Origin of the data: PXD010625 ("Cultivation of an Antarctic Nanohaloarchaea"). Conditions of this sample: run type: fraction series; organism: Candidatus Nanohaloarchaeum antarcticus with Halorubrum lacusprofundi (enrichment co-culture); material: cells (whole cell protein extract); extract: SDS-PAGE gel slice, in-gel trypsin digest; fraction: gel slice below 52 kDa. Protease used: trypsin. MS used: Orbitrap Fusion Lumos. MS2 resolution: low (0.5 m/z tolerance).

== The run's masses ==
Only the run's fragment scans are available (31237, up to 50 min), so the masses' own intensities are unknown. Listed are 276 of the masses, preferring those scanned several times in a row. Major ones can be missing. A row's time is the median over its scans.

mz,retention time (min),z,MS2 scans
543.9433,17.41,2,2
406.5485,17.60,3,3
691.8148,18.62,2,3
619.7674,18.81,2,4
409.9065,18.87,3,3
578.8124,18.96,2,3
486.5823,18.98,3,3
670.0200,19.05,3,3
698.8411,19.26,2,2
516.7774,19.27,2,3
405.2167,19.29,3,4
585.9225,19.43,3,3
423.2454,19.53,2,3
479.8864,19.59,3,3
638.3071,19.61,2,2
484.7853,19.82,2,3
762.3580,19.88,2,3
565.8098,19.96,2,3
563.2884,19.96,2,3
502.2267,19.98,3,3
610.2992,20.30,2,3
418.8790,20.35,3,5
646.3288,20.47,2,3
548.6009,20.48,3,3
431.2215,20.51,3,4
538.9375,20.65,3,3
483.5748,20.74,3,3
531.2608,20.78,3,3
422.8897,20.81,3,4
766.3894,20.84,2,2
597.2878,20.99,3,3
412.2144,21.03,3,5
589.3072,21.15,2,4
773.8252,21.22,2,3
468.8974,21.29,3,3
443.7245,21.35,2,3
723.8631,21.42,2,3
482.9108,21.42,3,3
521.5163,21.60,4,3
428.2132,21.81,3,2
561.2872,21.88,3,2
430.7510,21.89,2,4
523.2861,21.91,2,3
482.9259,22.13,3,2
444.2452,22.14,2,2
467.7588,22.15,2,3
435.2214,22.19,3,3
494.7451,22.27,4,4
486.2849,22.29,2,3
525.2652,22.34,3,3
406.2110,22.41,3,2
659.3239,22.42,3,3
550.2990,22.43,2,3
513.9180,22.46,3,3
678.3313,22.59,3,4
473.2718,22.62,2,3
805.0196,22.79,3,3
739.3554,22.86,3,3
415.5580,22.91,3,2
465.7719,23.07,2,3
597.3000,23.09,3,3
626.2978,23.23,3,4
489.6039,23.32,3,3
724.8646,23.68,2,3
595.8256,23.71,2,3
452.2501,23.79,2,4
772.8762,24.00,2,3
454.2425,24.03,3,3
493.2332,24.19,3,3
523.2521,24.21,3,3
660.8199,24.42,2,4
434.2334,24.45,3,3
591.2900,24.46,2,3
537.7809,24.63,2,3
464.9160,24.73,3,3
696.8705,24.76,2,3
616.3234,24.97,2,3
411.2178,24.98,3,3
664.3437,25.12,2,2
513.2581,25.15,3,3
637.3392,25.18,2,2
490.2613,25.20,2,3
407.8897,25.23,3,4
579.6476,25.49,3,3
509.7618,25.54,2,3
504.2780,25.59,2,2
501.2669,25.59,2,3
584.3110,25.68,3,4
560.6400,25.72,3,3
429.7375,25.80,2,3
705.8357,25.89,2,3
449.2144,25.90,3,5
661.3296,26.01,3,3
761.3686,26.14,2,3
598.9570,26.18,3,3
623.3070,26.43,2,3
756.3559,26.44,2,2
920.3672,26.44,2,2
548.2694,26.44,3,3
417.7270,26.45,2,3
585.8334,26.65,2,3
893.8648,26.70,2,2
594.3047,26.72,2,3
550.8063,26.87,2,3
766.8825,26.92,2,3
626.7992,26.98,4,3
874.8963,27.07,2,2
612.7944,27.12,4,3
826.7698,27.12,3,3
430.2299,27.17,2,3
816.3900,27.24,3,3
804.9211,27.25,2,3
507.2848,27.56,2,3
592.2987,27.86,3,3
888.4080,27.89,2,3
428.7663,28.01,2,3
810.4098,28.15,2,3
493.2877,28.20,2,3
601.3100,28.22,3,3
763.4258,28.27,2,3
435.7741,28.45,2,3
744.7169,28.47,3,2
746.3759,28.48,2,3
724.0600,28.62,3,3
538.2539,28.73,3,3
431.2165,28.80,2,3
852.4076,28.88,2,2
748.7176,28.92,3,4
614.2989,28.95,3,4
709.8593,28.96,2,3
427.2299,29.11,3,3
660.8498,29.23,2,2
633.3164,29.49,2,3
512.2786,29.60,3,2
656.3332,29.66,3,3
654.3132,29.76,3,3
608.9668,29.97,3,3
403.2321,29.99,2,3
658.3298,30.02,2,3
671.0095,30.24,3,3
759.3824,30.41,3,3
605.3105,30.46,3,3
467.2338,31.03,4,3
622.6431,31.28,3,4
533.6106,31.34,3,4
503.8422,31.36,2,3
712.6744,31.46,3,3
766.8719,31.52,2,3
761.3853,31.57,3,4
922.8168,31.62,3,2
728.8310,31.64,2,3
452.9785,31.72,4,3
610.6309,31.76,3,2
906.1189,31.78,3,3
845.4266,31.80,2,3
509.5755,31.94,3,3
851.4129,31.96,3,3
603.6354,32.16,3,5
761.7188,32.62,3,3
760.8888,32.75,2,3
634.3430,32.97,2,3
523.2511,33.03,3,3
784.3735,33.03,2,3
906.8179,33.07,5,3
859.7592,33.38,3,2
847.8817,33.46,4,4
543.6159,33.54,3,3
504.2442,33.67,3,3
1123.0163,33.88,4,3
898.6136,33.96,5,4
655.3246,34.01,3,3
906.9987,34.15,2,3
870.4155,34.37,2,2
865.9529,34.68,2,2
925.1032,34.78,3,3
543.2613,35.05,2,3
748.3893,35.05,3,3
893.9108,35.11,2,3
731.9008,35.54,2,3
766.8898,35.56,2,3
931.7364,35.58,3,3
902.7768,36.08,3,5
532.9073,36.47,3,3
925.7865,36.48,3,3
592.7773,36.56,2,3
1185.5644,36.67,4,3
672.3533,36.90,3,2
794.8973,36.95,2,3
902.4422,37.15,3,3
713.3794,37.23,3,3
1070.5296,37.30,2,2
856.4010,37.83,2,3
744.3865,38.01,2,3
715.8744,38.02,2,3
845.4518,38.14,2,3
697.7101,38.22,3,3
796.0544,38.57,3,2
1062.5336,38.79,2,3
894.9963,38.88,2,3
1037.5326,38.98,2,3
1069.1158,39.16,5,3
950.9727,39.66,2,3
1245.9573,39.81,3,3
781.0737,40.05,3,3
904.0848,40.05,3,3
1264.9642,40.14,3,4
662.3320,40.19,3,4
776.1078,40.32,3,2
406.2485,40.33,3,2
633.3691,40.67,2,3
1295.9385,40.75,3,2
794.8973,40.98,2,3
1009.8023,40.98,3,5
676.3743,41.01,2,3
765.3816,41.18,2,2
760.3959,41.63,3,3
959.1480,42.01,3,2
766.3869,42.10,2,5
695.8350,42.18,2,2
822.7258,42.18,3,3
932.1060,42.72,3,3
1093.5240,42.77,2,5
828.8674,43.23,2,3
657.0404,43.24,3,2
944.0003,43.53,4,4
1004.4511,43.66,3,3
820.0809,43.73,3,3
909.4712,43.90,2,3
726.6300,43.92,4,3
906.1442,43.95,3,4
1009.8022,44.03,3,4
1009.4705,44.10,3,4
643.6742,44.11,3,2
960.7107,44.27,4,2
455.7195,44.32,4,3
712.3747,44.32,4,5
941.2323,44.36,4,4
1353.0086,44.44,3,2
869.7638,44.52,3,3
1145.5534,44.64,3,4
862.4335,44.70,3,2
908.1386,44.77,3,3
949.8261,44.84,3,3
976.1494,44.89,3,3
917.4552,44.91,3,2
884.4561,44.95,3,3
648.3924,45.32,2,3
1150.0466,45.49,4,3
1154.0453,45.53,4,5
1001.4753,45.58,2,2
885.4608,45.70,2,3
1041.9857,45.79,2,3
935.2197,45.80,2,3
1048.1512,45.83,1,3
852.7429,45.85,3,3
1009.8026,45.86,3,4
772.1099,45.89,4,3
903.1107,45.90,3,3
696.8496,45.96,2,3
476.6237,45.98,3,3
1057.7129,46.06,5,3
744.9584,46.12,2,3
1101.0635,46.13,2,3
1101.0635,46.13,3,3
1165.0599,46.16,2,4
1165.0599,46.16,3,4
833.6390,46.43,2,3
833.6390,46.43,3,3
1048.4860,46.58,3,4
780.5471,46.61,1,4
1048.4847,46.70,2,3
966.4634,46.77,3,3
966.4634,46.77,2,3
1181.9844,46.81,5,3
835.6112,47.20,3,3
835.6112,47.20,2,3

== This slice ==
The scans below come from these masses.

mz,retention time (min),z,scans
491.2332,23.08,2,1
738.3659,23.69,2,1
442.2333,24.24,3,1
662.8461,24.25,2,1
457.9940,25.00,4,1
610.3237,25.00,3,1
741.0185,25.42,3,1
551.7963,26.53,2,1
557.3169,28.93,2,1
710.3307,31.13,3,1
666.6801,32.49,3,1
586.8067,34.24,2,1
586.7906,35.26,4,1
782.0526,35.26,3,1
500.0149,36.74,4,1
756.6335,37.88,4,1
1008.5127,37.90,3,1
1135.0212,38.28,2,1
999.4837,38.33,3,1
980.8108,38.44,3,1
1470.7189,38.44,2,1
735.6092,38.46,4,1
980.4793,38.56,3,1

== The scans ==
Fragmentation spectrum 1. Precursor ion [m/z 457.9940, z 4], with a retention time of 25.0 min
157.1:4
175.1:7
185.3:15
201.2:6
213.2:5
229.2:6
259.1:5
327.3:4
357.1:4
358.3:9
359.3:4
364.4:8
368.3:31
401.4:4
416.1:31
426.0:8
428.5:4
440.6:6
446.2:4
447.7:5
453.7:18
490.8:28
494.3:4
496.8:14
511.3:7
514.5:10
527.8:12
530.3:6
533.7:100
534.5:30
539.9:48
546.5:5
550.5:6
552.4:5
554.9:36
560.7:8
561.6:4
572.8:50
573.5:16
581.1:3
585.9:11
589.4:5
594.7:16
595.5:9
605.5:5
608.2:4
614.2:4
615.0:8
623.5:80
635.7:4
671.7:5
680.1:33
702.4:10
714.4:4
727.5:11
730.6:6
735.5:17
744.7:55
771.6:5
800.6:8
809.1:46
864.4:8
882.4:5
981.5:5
Proposed sequence: IVEEIHEEDLKYRR [0.99]
Labelled peaks: y1 at 175.1 | a2 at 185.3 | b2 at 213.2 | y5^2 at 368.3 | y9^3 at 416.1 | y3 at 494.3 | y11^3 at 496.8 | y12^3 at 539.9 | y8^2 at 554.9 | y13^3 at 572.8 | b10-H2O^2 at 595.5 | y9^2 at 623.5 | y10^2 at 680.1 | y5 at 735.5 | y11^2 at 744.7 | y12^2 at 809.1

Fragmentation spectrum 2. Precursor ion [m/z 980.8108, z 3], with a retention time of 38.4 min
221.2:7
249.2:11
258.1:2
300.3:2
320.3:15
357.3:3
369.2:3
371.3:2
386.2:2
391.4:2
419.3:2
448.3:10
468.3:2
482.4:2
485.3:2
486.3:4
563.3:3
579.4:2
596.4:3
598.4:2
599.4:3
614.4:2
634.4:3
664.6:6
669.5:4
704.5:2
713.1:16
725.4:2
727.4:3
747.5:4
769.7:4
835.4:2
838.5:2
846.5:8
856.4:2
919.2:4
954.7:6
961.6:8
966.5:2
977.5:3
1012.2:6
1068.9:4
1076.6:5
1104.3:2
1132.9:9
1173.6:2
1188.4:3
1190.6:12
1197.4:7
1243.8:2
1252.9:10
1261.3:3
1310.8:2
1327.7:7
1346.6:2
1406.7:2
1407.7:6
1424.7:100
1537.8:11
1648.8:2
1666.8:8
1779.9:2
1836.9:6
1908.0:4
Proposed sequence: TFAVQEGAIDAGLEIPHNDDVLADWSR selected as M+1 [0.99]
Labelled peaks: a2 at 221.2 | b2 at 249.2 | b3 at 320.3 | a4 at 391.4 | b4 at 419.3 | y3 at 448.3 | y4 at 563.3 | y5 at 634.4 | y11^2 at 664.6 | y12^2 or y19^3 at 713.1 | y6 at 747.5 | y13^2 at 769.7 | y7 at 846.5 | y16^2 at 919.2 | y17^2 at 954.7 | y8 at 961.6 | y18^2 at 1012.2 | y19^2 at 1068.9 | y9 at 1076.6 | y20^2 at 1104.3 | y21^2 at 1132.9 | y10 at 1190.6 | y22^2 at 1197.4 | y23-NH3^2 at 1252.9 | y23^2 at 1261.3 | y24^2 at 1310.8 | y11 at 1327.7 | y12-NH3 at 1407.7 | y12 at 1424.7 | y13 at 1537.8 | y14-H2O at 1648.8 | y14 at 1666.8 | y15 at 1779.9 | y16 at 1836.9 | y17 at 1908.0

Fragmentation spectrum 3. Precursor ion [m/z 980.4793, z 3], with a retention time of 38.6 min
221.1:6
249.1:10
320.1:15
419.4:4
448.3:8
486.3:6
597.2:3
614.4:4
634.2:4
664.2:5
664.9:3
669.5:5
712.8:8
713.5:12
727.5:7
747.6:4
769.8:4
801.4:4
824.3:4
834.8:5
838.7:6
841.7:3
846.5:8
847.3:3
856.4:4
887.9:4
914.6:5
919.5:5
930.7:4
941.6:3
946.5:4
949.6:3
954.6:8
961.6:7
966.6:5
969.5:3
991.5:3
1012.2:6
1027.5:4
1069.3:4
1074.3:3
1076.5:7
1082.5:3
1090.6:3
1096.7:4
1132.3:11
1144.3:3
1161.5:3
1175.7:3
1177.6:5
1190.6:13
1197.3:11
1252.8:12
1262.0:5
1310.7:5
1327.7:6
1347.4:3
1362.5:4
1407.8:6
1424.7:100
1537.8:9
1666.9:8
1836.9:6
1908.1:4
Proposed sequence: TFAVQEGAIDAGLEIPHNDDVLADWSR [0.99]
Labelled peaks: a2 at 221.1 | b2 at 249.1 | b3 at 320.1 | b4 at 419.4 | y3 at 448.3 | y5 at 634.2 | y7 at 846.5 | y7 13C at 847.3 | y17^2 at 954.6 | y8 at 961.6 | y18^2 at 1012.2 | y9 at 1076.5 | y21^2 at 1132.3 | y10 at 1190.6 | y22^2 at 1197.3 | y23-NH3^2 at 1252.8 | y11 at 1327.7 | y12 at 1424.7 | y13 at 1537.8 | y14 at 1666.9 | y16 at 1836.9 | y17 at 1908.1

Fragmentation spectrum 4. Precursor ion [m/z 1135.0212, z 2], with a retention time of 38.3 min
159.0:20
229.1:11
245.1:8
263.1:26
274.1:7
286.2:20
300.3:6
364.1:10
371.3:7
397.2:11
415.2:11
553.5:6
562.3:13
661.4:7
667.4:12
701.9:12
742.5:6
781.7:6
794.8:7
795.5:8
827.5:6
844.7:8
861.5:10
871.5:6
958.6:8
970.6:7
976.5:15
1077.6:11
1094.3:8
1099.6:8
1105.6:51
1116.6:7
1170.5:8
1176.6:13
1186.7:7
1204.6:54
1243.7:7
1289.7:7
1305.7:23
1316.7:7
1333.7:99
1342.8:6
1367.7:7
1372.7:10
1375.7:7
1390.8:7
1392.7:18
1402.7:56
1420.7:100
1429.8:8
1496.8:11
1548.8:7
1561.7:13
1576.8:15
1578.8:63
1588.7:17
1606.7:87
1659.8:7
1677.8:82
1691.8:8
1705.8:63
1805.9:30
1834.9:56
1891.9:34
Proposed sequence: YAEVLERDEVESWVEGIDE selected as M+2 [0.99]
Labelled peaks: Imm-W at 159.0 | y2-H2O at 245.1 | y2 at 263.1 | b3 at 364.1 | y4-H2O at 415.2 | b9^2 at 553.5 | y5 at 562.3 | y6 at 661.4 | b11^2 at 667.4 | b12-H2O^2 at 701.9 | b7 at 861.5 | b8-H2O at 958.6 | b8 at 976.5 | a9 at 1077.6 | b9 at 1105.6 | a10 at 1176.6 | b10-H2O at 1186.7 | b10 at 1204.6 | a11 at 1305.7 | b11-NH3 at 1316.7 | b11 at 1333.7 | a12 at 1392.7 | b12-H2O at 1402.7 | b12 at 1420.7 | a13 at 1578.8 | b13-H2O at 1588.7 | b13 at 1606.7 | a14 at 1677.8 | y14 at 1691.8 | b14 at 1705.8 | b15 at 1834.9 | b16 at 1891.9

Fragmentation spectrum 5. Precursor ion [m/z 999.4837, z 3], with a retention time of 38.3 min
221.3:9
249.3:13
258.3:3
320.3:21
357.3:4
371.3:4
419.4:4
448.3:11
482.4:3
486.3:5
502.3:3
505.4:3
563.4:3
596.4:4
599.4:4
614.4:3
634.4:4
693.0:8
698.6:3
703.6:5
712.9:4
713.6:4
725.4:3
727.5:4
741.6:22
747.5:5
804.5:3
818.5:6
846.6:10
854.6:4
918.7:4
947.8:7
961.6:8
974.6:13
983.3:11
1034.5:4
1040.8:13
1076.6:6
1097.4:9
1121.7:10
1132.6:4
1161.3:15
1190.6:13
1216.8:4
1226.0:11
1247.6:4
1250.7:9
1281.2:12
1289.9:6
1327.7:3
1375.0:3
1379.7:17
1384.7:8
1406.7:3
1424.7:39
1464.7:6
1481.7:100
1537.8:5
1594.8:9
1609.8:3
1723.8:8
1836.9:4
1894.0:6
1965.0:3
Against scan 3, the neutral mass is about 57.01 Da heavier. The peaks in common include that scan's b3, b4, y3, y5, y7, y8, y9 and y10. Moved by the same mass: scan 3's y11 to 1384.7, y12 to 1481.7, y13 to 1594.8, y14 to 1723.8, y16 to 1894.0.
Proposed sequence: TFAVQEGAIDAGLEIPH[+57.0215]NDDVLADWSR [0.65]; else another sequence or form [0.35]
Labelled peaks: a2 at 221.3 | b2 at 249.3 | b3 at 320.3 | b4 at 419.4 | y3 at 448.3 | y4 at 563.4 | y5 at 634.4 | y12^2 at 741.6 | y6 at 747.5 | b8 at 804.5 | y7 at 846.6 | y16^2 at 947.8 | y8 at 961.6 | y17^2 at 983.3 | y18^2 at 1040.8 | y9 at 1076.6 | y19^2 at 1097.4 | y21^2 at 1161.3 | y10 at 1190.6 | y22-H2O^2 at 1216.8 | y22^2 at 1226.0 | y23^2 at 1289.9 | y25^2 at 1375.0 | y11 at 1384.7 | y12-NH3 at 1464.7 | y12 at 1481.7 | y13 at 1594.8 | y14 at 1723.8 | y15 at 1836.9 | y16 at 1894.0 | y17 at 1965.0

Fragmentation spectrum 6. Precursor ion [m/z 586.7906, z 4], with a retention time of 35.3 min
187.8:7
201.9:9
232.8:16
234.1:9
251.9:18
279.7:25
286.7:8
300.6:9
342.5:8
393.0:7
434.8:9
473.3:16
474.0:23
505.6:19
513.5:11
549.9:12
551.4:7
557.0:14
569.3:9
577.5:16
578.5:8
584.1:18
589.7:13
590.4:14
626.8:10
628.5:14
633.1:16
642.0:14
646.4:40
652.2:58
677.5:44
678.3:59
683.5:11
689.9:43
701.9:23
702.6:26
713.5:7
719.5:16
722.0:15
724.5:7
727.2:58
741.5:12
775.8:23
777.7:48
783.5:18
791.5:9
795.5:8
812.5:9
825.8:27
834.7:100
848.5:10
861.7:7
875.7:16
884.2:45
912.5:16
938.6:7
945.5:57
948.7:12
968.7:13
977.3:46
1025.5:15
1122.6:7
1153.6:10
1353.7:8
Proposed sequence: YDLGEVNTVAEKLEHGEIDGR [0.99]
Labelled peaks: y9^2 at 513.5 | y15^3 at 557.0 | y10^2 at 577.5 | y6-H2O at 628.5 | y11-H2O^2 or y17^3 at 633.1 | y11^2 at 642.0 | y6 at 646.4 | b6 or y12^2 at 677.5 | y13^2 at 727.2 | y14^2 at 777.7 | y7 at 783.5 | b7 at 791.5 | y15^2 at 834.7 | y16^2 at 884.2 | y8 at 912.5 | y17^2 at 948.7 | y18^2 at 977.3 | y9 at 1025.5 | y10 at 1153.6 | y12 at 1353.7

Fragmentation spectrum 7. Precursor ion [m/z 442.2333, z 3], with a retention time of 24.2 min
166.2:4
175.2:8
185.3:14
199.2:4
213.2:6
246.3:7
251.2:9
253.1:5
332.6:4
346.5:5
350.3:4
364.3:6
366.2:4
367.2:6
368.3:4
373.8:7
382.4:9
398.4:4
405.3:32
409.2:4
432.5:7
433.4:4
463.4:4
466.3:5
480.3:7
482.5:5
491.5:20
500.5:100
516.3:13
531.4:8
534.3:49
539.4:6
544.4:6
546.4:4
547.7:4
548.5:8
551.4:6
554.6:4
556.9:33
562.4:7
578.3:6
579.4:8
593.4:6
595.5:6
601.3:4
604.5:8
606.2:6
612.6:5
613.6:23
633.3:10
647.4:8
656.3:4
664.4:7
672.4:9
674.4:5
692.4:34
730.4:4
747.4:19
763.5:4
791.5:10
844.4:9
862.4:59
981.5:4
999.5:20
Proposed sequence: VLIHDNVETER [0.99]
Labelled peaks: y1 at 175.2 | a2 at 185.3 | b2 at 213.2 | y3 at 405.3 | b4 at 463.4 | y8^2 at 500.5 | y4-H2O at 516.3 | y4 at 534.3 | y9^2 at 556.9 | b5 at 578.3 | y10^2 at 613.6 | y5 at 633.3 | b6-H2O at 674.4 | b6 at 692.4 | y6-NH3 at 730.4 | y6 at 747.4 | b7 at 791.5 | y7-H2O at 844.4 | y7 at 862.4 | y8-H2O at 981.5 | y8 at 999.5

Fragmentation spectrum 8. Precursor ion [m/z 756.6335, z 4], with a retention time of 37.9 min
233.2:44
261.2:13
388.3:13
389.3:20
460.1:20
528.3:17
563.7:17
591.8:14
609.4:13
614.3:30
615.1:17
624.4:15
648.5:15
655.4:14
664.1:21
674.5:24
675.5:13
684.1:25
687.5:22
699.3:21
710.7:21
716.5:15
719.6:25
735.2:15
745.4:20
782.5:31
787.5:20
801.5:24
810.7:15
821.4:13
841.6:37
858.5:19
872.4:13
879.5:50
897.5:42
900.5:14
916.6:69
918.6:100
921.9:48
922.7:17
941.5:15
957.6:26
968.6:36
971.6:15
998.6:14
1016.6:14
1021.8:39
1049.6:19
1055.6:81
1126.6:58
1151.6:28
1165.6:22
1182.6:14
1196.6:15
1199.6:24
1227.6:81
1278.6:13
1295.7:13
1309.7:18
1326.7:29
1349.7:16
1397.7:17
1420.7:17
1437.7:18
Proposed sequence: FIQLLDDHPTFDLAAVTASADSAGKTYR [0.99]
Labelled peaks: a2 at 233.2 | b2 at 261.2 | b3 at 389.3 | y10^2 or y16^3 at 528.3 | y5 at 624.4 | y14^2 at 699.3 | y15^2 at 735.2 | y7 at 782.5 | y24^3 at 841.6 | y25^3 or y8-H2O at 879.5 | y8 at 897.5 | y9 at 968.6 | y20^2 at 1021.8 | y10 at 1055.6 | y11 at 1126.6 | y12 at 1227.6 | y13 at 1326.7 | y14 at 1397.7

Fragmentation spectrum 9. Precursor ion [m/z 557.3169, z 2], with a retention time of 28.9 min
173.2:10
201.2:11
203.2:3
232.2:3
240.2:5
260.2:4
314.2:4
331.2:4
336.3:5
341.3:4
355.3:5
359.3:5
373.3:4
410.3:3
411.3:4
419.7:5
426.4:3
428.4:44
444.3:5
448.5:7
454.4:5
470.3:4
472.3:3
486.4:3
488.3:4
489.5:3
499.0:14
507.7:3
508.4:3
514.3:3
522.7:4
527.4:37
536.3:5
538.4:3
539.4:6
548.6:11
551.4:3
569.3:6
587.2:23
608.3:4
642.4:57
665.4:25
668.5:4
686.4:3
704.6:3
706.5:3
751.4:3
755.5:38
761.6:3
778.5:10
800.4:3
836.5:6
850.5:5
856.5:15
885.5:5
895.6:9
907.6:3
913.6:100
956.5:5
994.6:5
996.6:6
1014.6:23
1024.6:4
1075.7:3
Proposed sequence: VTGTLDVPVGR [0.99]
Labelled peaks: a2 at 173.2 | b2 at 201.2 | y2 at 232.2 | b3-H2O at 240.2 | y3-NH3 at 314.2 | b4-H2O at 341.3 | b4 at 359.3 | y4-H2O at 410.3 | y4-NH3 at 411.3 | y4 at 428.4 | a5 at 444.3 | b5-H2O at 454.4 | b5 at 472.3 | y10-H2O^2 at 499.0 | y5 at 527.4 | prec-H2O^2 at 548.6 | b6-H2O at 569.3 | b6 at 587.2 | y6 at 642.4 | b7-H2O at 668.5 | b7 at 686.4 | y7 at 755.5 | y8 at 856.5 | y9-H2O at 895.6 | y9 at 913.6 | y10-H2O at 996.6 | y10 at 1014.6

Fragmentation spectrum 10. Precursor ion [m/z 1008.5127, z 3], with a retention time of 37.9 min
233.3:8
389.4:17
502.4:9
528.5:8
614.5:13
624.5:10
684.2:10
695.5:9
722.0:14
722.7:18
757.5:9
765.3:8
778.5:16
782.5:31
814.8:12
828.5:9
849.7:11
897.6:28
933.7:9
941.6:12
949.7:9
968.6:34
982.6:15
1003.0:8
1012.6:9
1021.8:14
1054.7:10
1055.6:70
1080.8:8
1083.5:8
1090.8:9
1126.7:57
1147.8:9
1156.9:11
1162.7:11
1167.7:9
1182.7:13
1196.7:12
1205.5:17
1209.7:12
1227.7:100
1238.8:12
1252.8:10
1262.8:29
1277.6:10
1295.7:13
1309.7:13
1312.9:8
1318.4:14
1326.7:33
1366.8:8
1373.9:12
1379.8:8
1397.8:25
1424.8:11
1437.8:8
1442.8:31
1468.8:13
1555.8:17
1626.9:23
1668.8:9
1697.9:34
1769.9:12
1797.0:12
Same neutral mass as scan 8, at another charge and at about the same time. The peaks in common include that scan's y8, y9, y10, y11, y12, y13, y14 and y20^2.
Proposed sequence: FIQLLDDHPTFDLAAVTASADSAGKTYR [0.99]
Labelled peaks: a2 at 233.3 | b3 at 389.4 | b4 at 502.4 | y10^2 at 528.5 | y12^2 at 614.5 | y5 at 624.5 | y6 at 695.5 | b12^2 at 722.0 | b13^2 at 778.5 | y7 at 782.5 | b7-NH3 at 828.5 | b15^2 at 849.7 | y8 at 897.6 | b17^2 at 949.7 | y9 at 968.6 | b8 at 982.6 | prec-H2O^3 at 1003.0 | y20-H2O^2 at 1012.6 | y20^2 at 1021.8 | y10 at 1055.6 | y11 at 1126.7 | y22^2 at 1147.8 | b10-H2O at 1162.7 | y23^2 at 1205.5 | y12-H2O at 1209.7 | y12 at 1227.7 | y24-H2O^2 at 1252.8 | y25^2 at 1318.4 | y13 at 1326.7 | y14-H2O at 1379.8 | y14 at 1397.8 | b12-H2O at 1424.8 | b12 at 1442.8 | y15 at 1468.8 | b13 at 1555.8 | b14 at 1626.9 | b15 at 1697.9 | b16 at 1797.0

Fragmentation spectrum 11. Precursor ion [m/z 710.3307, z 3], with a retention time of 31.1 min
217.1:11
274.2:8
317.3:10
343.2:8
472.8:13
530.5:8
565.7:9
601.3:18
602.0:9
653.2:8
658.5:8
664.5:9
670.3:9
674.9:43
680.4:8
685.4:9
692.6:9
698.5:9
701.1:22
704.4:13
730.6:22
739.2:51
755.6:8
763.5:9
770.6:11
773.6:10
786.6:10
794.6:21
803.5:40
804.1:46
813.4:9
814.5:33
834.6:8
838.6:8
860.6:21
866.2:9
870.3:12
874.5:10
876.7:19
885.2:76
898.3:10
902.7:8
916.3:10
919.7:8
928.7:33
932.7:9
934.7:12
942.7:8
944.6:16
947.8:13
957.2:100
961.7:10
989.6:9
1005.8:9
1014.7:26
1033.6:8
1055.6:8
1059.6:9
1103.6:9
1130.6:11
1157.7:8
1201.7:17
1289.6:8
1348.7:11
Proposed sequence: TDGSYEQFAADERAVGDAVK [0.99]
Labelled peaks: b2 at 217.1 | b3 at 274.2 | y3 at 317.3 | b4-H2O at 343.2 | y9^2 at 472.8 | y10^2 at 530.5 | y11^2 at 565.7 | y12^2 at 601.3 | b6 at 653.2 | y13^2 at 674.9 | prec-H2O^3 at 704.4 | y14^2 at 739.2 | y15-H2O^2 at 794.6 | y15^2 at 803.5 | y16^2 at 885.2 | y17-H2O^2 at 919.7 | y17^2 at 928.7 | b18^2 at 942.7 | y9 at 944.6 | y18^2 at 957.2 | y19^2 at 1014.7 | y10 at 1059.6 | y11 at 1130.6 | y12 at 1201.7 | y13 at 1348.7

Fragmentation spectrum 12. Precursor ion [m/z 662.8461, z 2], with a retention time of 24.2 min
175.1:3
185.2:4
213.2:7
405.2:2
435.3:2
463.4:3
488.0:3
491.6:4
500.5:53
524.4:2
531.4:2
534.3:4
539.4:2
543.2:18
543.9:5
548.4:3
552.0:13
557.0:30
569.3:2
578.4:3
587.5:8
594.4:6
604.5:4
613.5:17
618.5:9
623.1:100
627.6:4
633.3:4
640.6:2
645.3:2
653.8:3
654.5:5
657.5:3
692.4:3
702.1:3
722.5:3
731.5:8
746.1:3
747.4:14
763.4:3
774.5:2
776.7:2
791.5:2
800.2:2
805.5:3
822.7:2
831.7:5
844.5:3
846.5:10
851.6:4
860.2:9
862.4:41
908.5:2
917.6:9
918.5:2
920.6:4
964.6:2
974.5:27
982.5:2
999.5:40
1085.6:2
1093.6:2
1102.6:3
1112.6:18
The same neutral mass as scan 7, in a different charge state and at about the same time. The peaks in common include scan 7's y4, y5, y6, y7, y8, y8^2, y9^2 and y10^2.
Proposed sequence: VLIHDNVETER [0.99]
Labelled peaks: y1 at 175.1 | a2 at 185.2 | b2 at 213.2 | y3 at 405.2 | a4 at 435.3 | b4 at 463.4 | y8^2 at 500.5 | y4 at 534.3 | y9^2 at 557.0 | b5 at 578.4 | y10^2 at 613.5 | y5 at 633.3 | b6 at 692.4 | y6 at 747.4 | b7-NH3 at 774.5 | b7 at 791.5 | y7 at 862.4 | b8 at 920.6 | y8-NH3 at 982.5 | y8 at 999.5 | y9 at 1112.6

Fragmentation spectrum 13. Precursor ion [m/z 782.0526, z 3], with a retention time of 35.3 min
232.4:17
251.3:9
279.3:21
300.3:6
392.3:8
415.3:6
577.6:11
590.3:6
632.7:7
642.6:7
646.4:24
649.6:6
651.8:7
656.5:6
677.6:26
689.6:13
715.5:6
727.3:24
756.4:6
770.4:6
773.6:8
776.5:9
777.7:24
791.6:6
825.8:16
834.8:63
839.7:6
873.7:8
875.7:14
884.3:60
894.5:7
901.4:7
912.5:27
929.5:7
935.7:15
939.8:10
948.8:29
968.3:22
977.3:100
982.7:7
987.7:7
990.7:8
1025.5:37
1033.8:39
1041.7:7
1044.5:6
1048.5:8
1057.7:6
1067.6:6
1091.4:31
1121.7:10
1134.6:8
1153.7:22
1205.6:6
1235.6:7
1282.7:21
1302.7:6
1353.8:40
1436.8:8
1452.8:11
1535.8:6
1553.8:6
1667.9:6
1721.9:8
The same neutral mass as scan 6, in a different charge state and at about the same time. Recurring here: scan 6's y10^2, y12, y13^2, y14^2, y15^2, y16^2, y17^2 and y18^2.
Proposed sequence: YDLGEVNTVAEKLEHGEIDGR [0.99]
Labelled peaks: y2 at 232.4 | a2 at 251.3 | b2 at 279.3 | b3 or y7^2 at 392.3 | y10^2 at 577.6 | y6 at 646.4 | y12^2 at 677.6 | y19^3 at 689.6 | y13^2 at 727.3 | prec-H2O^3 at 776.5 | y14^2 at 777.7 | b7 at 791.6 | y15^2 at 834.8 | y16^2 at 884.3 | y8-H2O at 894.5 | y8 at 912.5 | y17^2 at 948.8 | y18-H2O^2 at 968.3 | y18^2 at 977.3 | b18-H2O^2 at 990.7 | y9 at 1025.5 | y19^2 at 1033.8 | b10-H2O at 1044.5 | y20^2 at 1091.4 | y10 at 1153.7 | y11 at 1282.7 | b12-NH3 at 1302.7 | y12 at 1353.8 | y13 at 1452.8 | y14-H2O at 1535.8 | y14 at 1553.8 | y15 at 1667.9

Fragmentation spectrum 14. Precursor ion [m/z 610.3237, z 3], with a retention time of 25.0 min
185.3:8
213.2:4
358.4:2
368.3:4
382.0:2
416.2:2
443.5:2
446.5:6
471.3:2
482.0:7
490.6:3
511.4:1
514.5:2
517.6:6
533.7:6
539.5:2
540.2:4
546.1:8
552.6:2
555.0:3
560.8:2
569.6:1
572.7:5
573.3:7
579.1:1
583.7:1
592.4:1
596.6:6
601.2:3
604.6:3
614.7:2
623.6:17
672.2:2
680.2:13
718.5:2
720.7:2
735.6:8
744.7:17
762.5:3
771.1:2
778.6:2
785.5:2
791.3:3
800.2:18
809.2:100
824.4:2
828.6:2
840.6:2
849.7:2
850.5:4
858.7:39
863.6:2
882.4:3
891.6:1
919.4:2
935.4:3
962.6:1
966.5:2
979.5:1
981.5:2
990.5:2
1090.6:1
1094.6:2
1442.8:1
Same neutral mass as scan 1, in a different charge state and at about the same time. Recurring here: that scan's b2, y5, y5^2, y8^2, y9^2, y10^2, y11^2 and y12^2.
Proposed sequence: IVEEIHEEDLKYRR [0.99]
Labelled peaks: a2 at 185.3 | b2 at 213.2 | y5^2 at 368.3 | b4 at 471.3 | y8-H2O^2 at 546.1 | y8^2 at 555.0 | y9^2 at 623.6 | y10^2 at 680.2 | y5 at 735.6 | y11^2 at 744.7 | y12-H2O^2 at 800.2 | y12^2 at 809.2 | y13^2 at 858.7 | b9 at 1094.6

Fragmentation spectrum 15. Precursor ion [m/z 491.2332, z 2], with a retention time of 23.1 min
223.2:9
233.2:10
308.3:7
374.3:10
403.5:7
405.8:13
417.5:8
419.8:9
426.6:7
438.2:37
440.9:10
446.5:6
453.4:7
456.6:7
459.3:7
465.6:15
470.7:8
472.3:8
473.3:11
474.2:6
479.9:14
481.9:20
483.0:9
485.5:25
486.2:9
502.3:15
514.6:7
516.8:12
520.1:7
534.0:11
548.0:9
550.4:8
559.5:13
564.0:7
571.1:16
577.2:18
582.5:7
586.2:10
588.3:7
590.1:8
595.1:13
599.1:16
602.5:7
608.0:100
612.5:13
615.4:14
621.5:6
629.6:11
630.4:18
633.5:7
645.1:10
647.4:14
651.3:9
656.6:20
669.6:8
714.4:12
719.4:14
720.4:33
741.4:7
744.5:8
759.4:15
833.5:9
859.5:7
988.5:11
Proposed sequence: no reliable match

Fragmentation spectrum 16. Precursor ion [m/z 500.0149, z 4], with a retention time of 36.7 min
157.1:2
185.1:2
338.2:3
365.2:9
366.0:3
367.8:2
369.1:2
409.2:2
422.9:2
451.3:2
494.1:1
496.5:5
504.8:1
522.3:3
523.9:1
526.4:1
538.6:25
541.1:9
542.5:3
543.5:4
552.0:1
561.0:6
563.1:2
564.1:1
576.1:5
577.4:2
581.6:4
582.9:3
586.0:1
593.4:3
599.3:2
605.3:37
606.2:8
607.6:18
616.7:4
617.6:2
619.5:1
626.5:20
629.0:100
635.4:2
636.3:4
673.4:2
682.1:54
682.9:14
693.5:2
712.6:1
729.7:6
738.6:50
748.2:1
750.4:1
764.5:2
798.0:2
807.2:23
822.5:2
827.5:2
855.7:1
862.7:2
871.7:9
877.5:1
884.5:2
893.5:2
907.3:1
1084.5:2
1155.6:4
Proposed sequence: LAAEHLLEEFDGELVRR [0.95]
Labelled peaks: y6^2 at 365.2 | y8^2 at 496.5 | b5 at 522.3 | y13^3 at 538.6 | y4 at 543.5 | y9^2 at 561.0 | y14^3 at 581.6 | y15^3 at 605.3 | a6 at 607.6 | y10-H2O^2 at 616.7 | y16^3 at 629.0 | b6 at 635.4 | y11^2 at 682.1 | y6 at 729.7 | y12^2 at 738.6 | y13^2 at 807.2 | y14^2 at 871.7

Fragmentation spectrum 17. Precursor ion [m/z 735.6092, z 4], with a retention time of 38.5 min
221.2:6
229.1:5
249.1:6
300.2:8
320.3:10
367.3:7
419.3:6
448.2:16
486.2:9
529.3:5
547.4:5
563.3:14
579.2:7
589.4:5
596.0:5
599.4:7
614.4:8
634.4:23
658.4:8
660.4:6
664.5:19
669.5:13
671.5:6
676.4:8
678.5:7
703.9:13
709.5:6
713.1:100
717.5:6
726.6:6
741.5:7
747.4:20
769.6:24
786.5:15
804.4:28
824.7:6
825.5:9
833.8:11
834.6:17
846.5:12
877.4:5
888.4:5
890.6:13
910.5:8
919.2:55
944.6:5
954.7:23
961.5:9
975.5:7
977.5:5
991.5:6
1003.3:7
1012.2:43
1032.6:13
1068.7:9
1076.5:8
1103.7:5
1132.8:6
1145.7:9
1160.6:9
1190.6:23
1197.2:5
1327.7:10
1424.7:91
Same neutral mass as scan 3, at another charge and at about the same time. Shared peaks include scan 3's y8, y9, y10, y11, y12, y17^2, y18^2 and y22^2.
Proposed sequence: TFAVQEGAIDAGLEIPHNDDVLADWSR [0.99]
Labelled peaks: a2 at 221.2 | b2 at 249.1 | b3 at 320.3 | b4 at 419.3 | y3 at 448.2 | b5-H2O at 529.3 | b5 at 547.4 | y4 at 563.3 | y10^2 at 596.0 | y5 at 634.4 | b6-H2O at 658.4 | y11^2 at 664.5 | b6 at 676.4 | y19^3 or y12^2 at 713.1 | y6 at 747.4 | y13^2 at 769.6 | b8-H2O at 786.5 | b8 at 804.4 | y14^2 at 833.8 | y7 at 846.5 | y15^2 at 890.6 | y16^2 at 919.2 | y17^2 at 954.7 | y8 at 961.5 | y18^2 at 1012.2 | b10 at 1032.6 | y19^2 at 1068.7 | y9 at 1076.5 | b11 at 1103.7 | y21^2 at 1132.8 | b12 at 1160.6 | y10 at 1190.6 | y22^2 at 1197.2 | y11 at 1327.7 | y12 at 1424.7

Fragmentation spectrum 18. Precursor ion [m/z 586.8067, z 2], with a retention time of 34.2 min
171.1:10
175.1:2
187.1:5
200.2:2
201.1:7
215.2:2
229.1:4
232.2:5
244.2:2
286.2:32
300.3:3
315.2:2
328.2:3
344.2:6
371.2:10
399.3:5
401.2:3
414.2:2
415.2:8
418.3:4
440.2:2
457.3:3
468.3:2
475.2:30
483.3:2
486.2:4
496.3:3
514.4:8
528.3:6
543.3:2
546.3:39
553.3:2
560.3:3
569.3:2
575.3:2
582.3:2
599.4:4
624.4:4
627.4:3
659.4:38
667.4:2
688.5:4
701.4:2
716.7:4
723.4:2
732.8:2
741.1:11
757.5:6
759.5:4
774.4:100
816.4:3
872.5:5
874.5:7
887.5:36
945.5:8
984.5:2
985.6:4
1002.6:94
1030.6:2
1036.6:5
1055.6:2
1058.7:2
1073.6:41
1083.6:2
Proposed sequence: VADIDLAGWGR [0.99]
Labelled peaks: b2 at 171.1 | y1 at 175.1 | y2-NH3 at 215.2 | y2 at 232.2 | b3 at 286.2 | a4 at 371.2 | b4 at 399.3 | y3-NH3 at 401.2 | y3 at 418.3 | y4-H2O at 457.3 | y4 at 475.2 | b5-H2O at 496.3 | b5 at 514.4 | y5 at 546.3 | a6 at 599.4 | b6 at 627.4 | y6 at 659.4 | y7-NH3 at 757.5 | y7 at 774.4 | y8 at 887.5 | y9-NH3 at 985.6 | y9 at 1002.6 | y10-H2O at 1055.6 | y10 at 1073.6

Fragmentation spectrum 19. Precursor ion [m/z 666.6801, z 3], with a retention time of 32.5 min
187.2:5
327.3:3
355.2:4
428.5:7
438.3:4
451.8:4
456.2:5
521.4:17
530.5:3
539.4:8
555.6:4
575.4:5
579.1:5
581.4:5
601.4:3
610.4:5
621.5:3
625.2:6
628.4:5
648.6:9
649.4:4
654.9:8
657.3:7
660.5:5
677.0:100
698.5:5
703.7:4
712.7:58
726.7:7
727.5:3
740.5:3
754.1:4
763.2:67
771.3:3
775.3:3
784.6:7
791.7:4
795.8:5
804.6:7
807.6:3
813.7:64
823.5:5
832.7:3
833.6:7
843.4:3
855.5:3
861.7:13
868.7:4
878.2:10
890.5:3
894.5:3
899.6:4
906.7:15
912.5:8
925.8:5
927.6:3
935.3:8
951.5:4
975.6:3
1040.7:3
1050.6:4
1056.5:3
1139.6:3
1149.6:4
Proposed sequence: EGGETTAPVDADRVAALVAR [0.99]
Labelled peaks: b2 at 187.2 | b5-H2O at 456.2 | y10^2 at 521.4 | b6 at 575.4 | y13^2 at 677.0 | y14^2 at 712.7 | y15^2 at 763.2 | y16^2 at 813.7 | y8 at 855.5 | y17^2 at 878.2 | y18^2 at 906.7 | b19^2 at 912.5 | y19^2 at 935.3

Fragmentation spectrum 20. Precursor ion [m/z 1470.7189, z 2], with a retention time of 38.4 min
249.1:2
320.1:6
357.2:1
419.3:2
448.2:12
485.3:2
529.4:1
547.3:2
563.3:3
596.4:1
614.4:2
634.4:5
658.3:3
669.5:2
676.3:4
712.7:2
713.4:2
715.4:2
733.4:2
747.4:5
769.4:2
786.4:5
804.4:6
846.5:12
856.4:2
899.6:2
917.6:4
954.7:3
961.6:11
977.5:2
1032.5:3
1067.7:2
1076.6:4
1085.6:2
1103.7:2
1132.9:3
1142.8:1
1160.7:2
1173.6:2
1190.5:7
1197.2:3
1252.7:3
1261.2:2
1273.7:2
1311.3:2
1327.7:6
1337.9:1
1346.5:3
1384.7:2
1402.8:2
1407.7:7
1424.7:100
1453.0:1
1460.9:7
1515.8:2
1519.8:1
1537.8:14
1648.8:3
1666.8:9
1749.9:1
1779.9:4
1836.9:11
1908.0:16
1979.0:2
Proposed sequence: TFAVQEGAIDAGLEIPHNDDVLADWSR selected as M+1 [0.99]
Labelled peaks: b2 at 249.1 | b3 at 320.1 | b4 at 419.3 | y3 at 448.2 | b5 at 547.3 | y4 at 563.3 | y5 at 634.4 | b6-H2O at 658.3 | b6 at 676.3 | b7-H2O at 715.4 | b7 at 733.4 | y6 at 747.4 | b8-H2O at 786.4 | b8 at 804.4 | y7 at 846.5 | b9-H2O at 899.6 | b9 at 917.6 | y17^2 at 954.7 | y8 at 961.6 | b10 at 1032.5 | y9 at 1076.6 | b11-H2O at 1085.6 | b11 at 1103.7 | y10-NH3 at 1173.6 | y10 at 1190.5 | y22^2 at 1197.2 | y23^2 at 1261.2 | b13 at 1273.7 | y11 at 1327.7 | b14-H2O at 1384.7 | b14 at 1402.8 | y12-NH3 at 1407.7 | y12 at 1424.7 | b15 at 1515.8 | y13-H2O at 1519.8 | y13 at 1537.8 | y14-H2O at 1648.8 | y14 at 1666.8 | b17 at 1749.9 | y15 at 1779.9 | y16 at 1836.9 | y17 at 1908.0 | b19 at 1979.0

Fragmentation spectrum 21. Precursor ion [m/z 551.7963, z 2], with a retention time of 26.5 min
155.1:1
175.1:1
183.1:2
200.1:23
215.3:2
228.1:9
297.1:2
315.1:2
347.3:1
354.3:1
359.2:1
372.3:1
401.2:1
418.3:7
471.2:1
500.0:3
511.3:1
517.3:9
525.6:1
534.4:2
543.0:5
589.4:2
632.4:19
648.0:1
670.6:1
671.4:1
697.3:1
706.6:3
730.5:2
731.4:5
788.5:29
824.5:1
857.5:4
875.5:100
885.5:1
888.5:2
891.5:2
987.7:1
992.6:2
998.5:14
Proposed sequence: NLSGVDVATAR [0.99]
Labelled peaks: y1 at 175.1 | a2 at 200.1 | b2 at 228.1 | b3 at 315.1 | y4 at 418.3 | y5 at 517.3 | prec-H2O^2 at 543.0 | y6 at 632.4 | y7 at 731.4 | y8 at 788.5 | y9 at 875.5

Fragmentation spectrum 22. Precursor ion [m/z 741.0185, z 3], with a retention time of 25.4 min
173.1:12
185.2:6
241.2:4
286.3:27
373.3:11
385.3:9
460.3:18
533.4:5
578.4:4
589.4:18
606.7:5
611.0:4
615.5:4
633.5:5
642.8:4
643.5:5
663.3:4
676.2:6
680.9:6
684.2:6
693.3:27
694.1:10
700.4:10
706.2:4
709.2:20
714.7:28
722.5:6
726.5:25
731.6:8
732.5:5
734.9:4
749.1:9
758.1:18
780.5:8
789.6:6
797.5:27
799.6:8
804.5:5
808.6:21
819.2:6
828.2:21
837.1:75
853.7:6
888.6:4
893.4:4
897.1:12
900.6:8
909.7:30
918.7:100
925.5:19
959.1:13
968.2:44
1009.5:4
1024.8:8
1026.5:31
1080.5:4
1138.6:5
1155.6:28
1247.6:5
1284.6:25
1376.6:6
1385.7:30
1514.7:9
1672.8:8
Proposed sequence: TAIVYGTETEETQAHESPTR selected as M+1 [0.99]
Labelled peaks: b2 at 173.1 | b3 at 286.3 | y3 at 373.3 | b4 at 385.3 | y4 at 460.3 | y10^2 at 578.4 | y5 at 589.4 | y11^2 at 642.8 | y12^2 at 693.3 | y6 at 726.5 | prec-H2O^3 at 734.9 | y13-H2O^2 at 749.1 | y13^2 at 758.1 | y7-NH3 at 780.5 | y7 at 797.5 | y14-H2O^2 at 799.6 | y14^2 at 808.6 | y15^2 at 837.1 | y16-H2O^2 at 909.7 | y16^2 at 918.7 | y8 at 925.5 | y17-H2O^2 at 959.1 | y17^2 at 968.2 | y9-NH3 at 1009.5 | y18^2 at 1024.8 | y9 at 1026.5 | y10-NH3 at 1138.6 | y10 at 1155.6 | y11 at 1284.6 | y12 at 1385.7 | y13 at 1514.7 | y15 at 1672.8

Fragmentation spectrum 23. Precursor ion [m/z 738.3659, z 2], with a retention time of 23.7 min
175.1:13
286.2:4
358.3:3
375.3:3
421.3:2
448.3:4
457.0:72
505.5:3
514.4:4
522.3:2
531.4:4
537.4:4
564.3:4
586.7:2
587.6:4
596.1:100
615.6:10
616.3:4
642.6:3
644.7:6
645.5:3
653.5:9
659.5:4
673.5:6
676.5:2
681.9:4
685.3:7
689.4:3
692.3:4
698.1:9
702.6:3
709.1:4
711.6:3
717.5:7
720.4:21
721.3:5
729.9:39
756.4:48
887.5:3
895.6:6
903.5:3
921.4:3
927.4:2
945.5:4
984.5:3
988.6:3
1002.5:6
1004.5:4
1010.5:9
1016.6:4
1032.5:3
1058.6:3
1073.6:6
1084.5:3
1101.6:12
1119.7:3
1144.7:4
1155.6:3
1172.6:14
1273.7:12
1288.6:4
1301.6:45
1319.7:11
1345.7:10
Proposed sequence: LGDYDRPQGVAER [0.99]
Labelled peaks: y1 at 175.1 | y3-NH3 at 358.3 | y3 at 375.3 | a4 at 421.3 | y8^2 at 457.0 | y5 at 531.4 | b5 at 564.3 | y10^2 at 596.1 | y11^2 at 653.5 | y6 at 659.5 | y12^2 at 681.9 | b6 at 720.4 | b6 13C at 721.3 | y7 at 756.4 | y8-NH3 at 895.6 | b8-H2O at 927.4 | b8 at 945.5 | b9-H2O at 984.5 | b9 at 1002.5 | y9-NH3 at 1010.5 | a10 at 1073.6 | b10-NH3 at 1084.5 | b10 at 1101.6 | a11 at 1144.7 | b11-NH3 at 1155.6 | b11 at 1172.6 | a12 at 1273.7 | y11-NH3 at 1288.6 | b12 at 1301.6 | y12-NH3 at 1345.7

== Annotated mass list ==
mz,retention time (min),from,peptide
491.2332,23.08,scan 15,unknown
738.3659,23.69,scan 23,LGDYDRPQGVAER
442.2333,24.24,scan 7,VLIHDNVETER
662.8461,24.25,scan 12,VLIHDNVETER
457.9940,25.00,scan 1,IVEEIHEEDLKYRR
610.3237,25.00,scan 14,IVEEIHEEDLKYRR
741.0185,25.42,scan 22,TAIVYGTETEETQAHESPTR selected as M+1
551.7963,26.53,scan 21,NLSGVDVATAR
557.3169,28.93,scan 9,VTGTLDVPVGR
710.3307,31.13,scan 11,TDGSYEQFAADERAVGDAVK
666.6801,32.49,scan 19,EGGETTAPVDADRVAALVAR
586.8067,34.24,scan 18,VADIDLAGWGR
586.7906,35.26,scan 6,YDLGEVNTVAEKLEHGEIDGR
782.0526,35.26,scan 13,YDLGEVNTVAEKLEHGEIDGR
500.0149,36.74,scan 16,LAAEHLLEEFDGELVRR
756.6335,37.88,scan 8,FIQLLDDHPTFDLAAVTASADSAGKTYR
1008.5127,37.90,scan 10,FIQLLDDHPTFDLAAVTASADSAGKTYR
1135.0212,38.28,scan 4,YAEVLERDEVESWVEGIDE selected as M+2
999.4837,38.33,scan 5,TFAVQEGAIDAGLEIPH[+57.0215]NDDVLADWSR (uncertain)
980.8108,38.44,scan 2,TFAVQEGAIDAGLEIPHNDDVLADWSR selected as M+1
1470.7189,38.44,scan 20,TFAVQEGAIDAGLEIPHNDDVLADWSR selected as M+1
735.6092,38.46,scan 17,TFAVQEGAIDAGLEIPHNDDVLADWSR
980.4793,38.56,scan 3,TFAVQEGAIDAGLEIPHNDDVLADWSR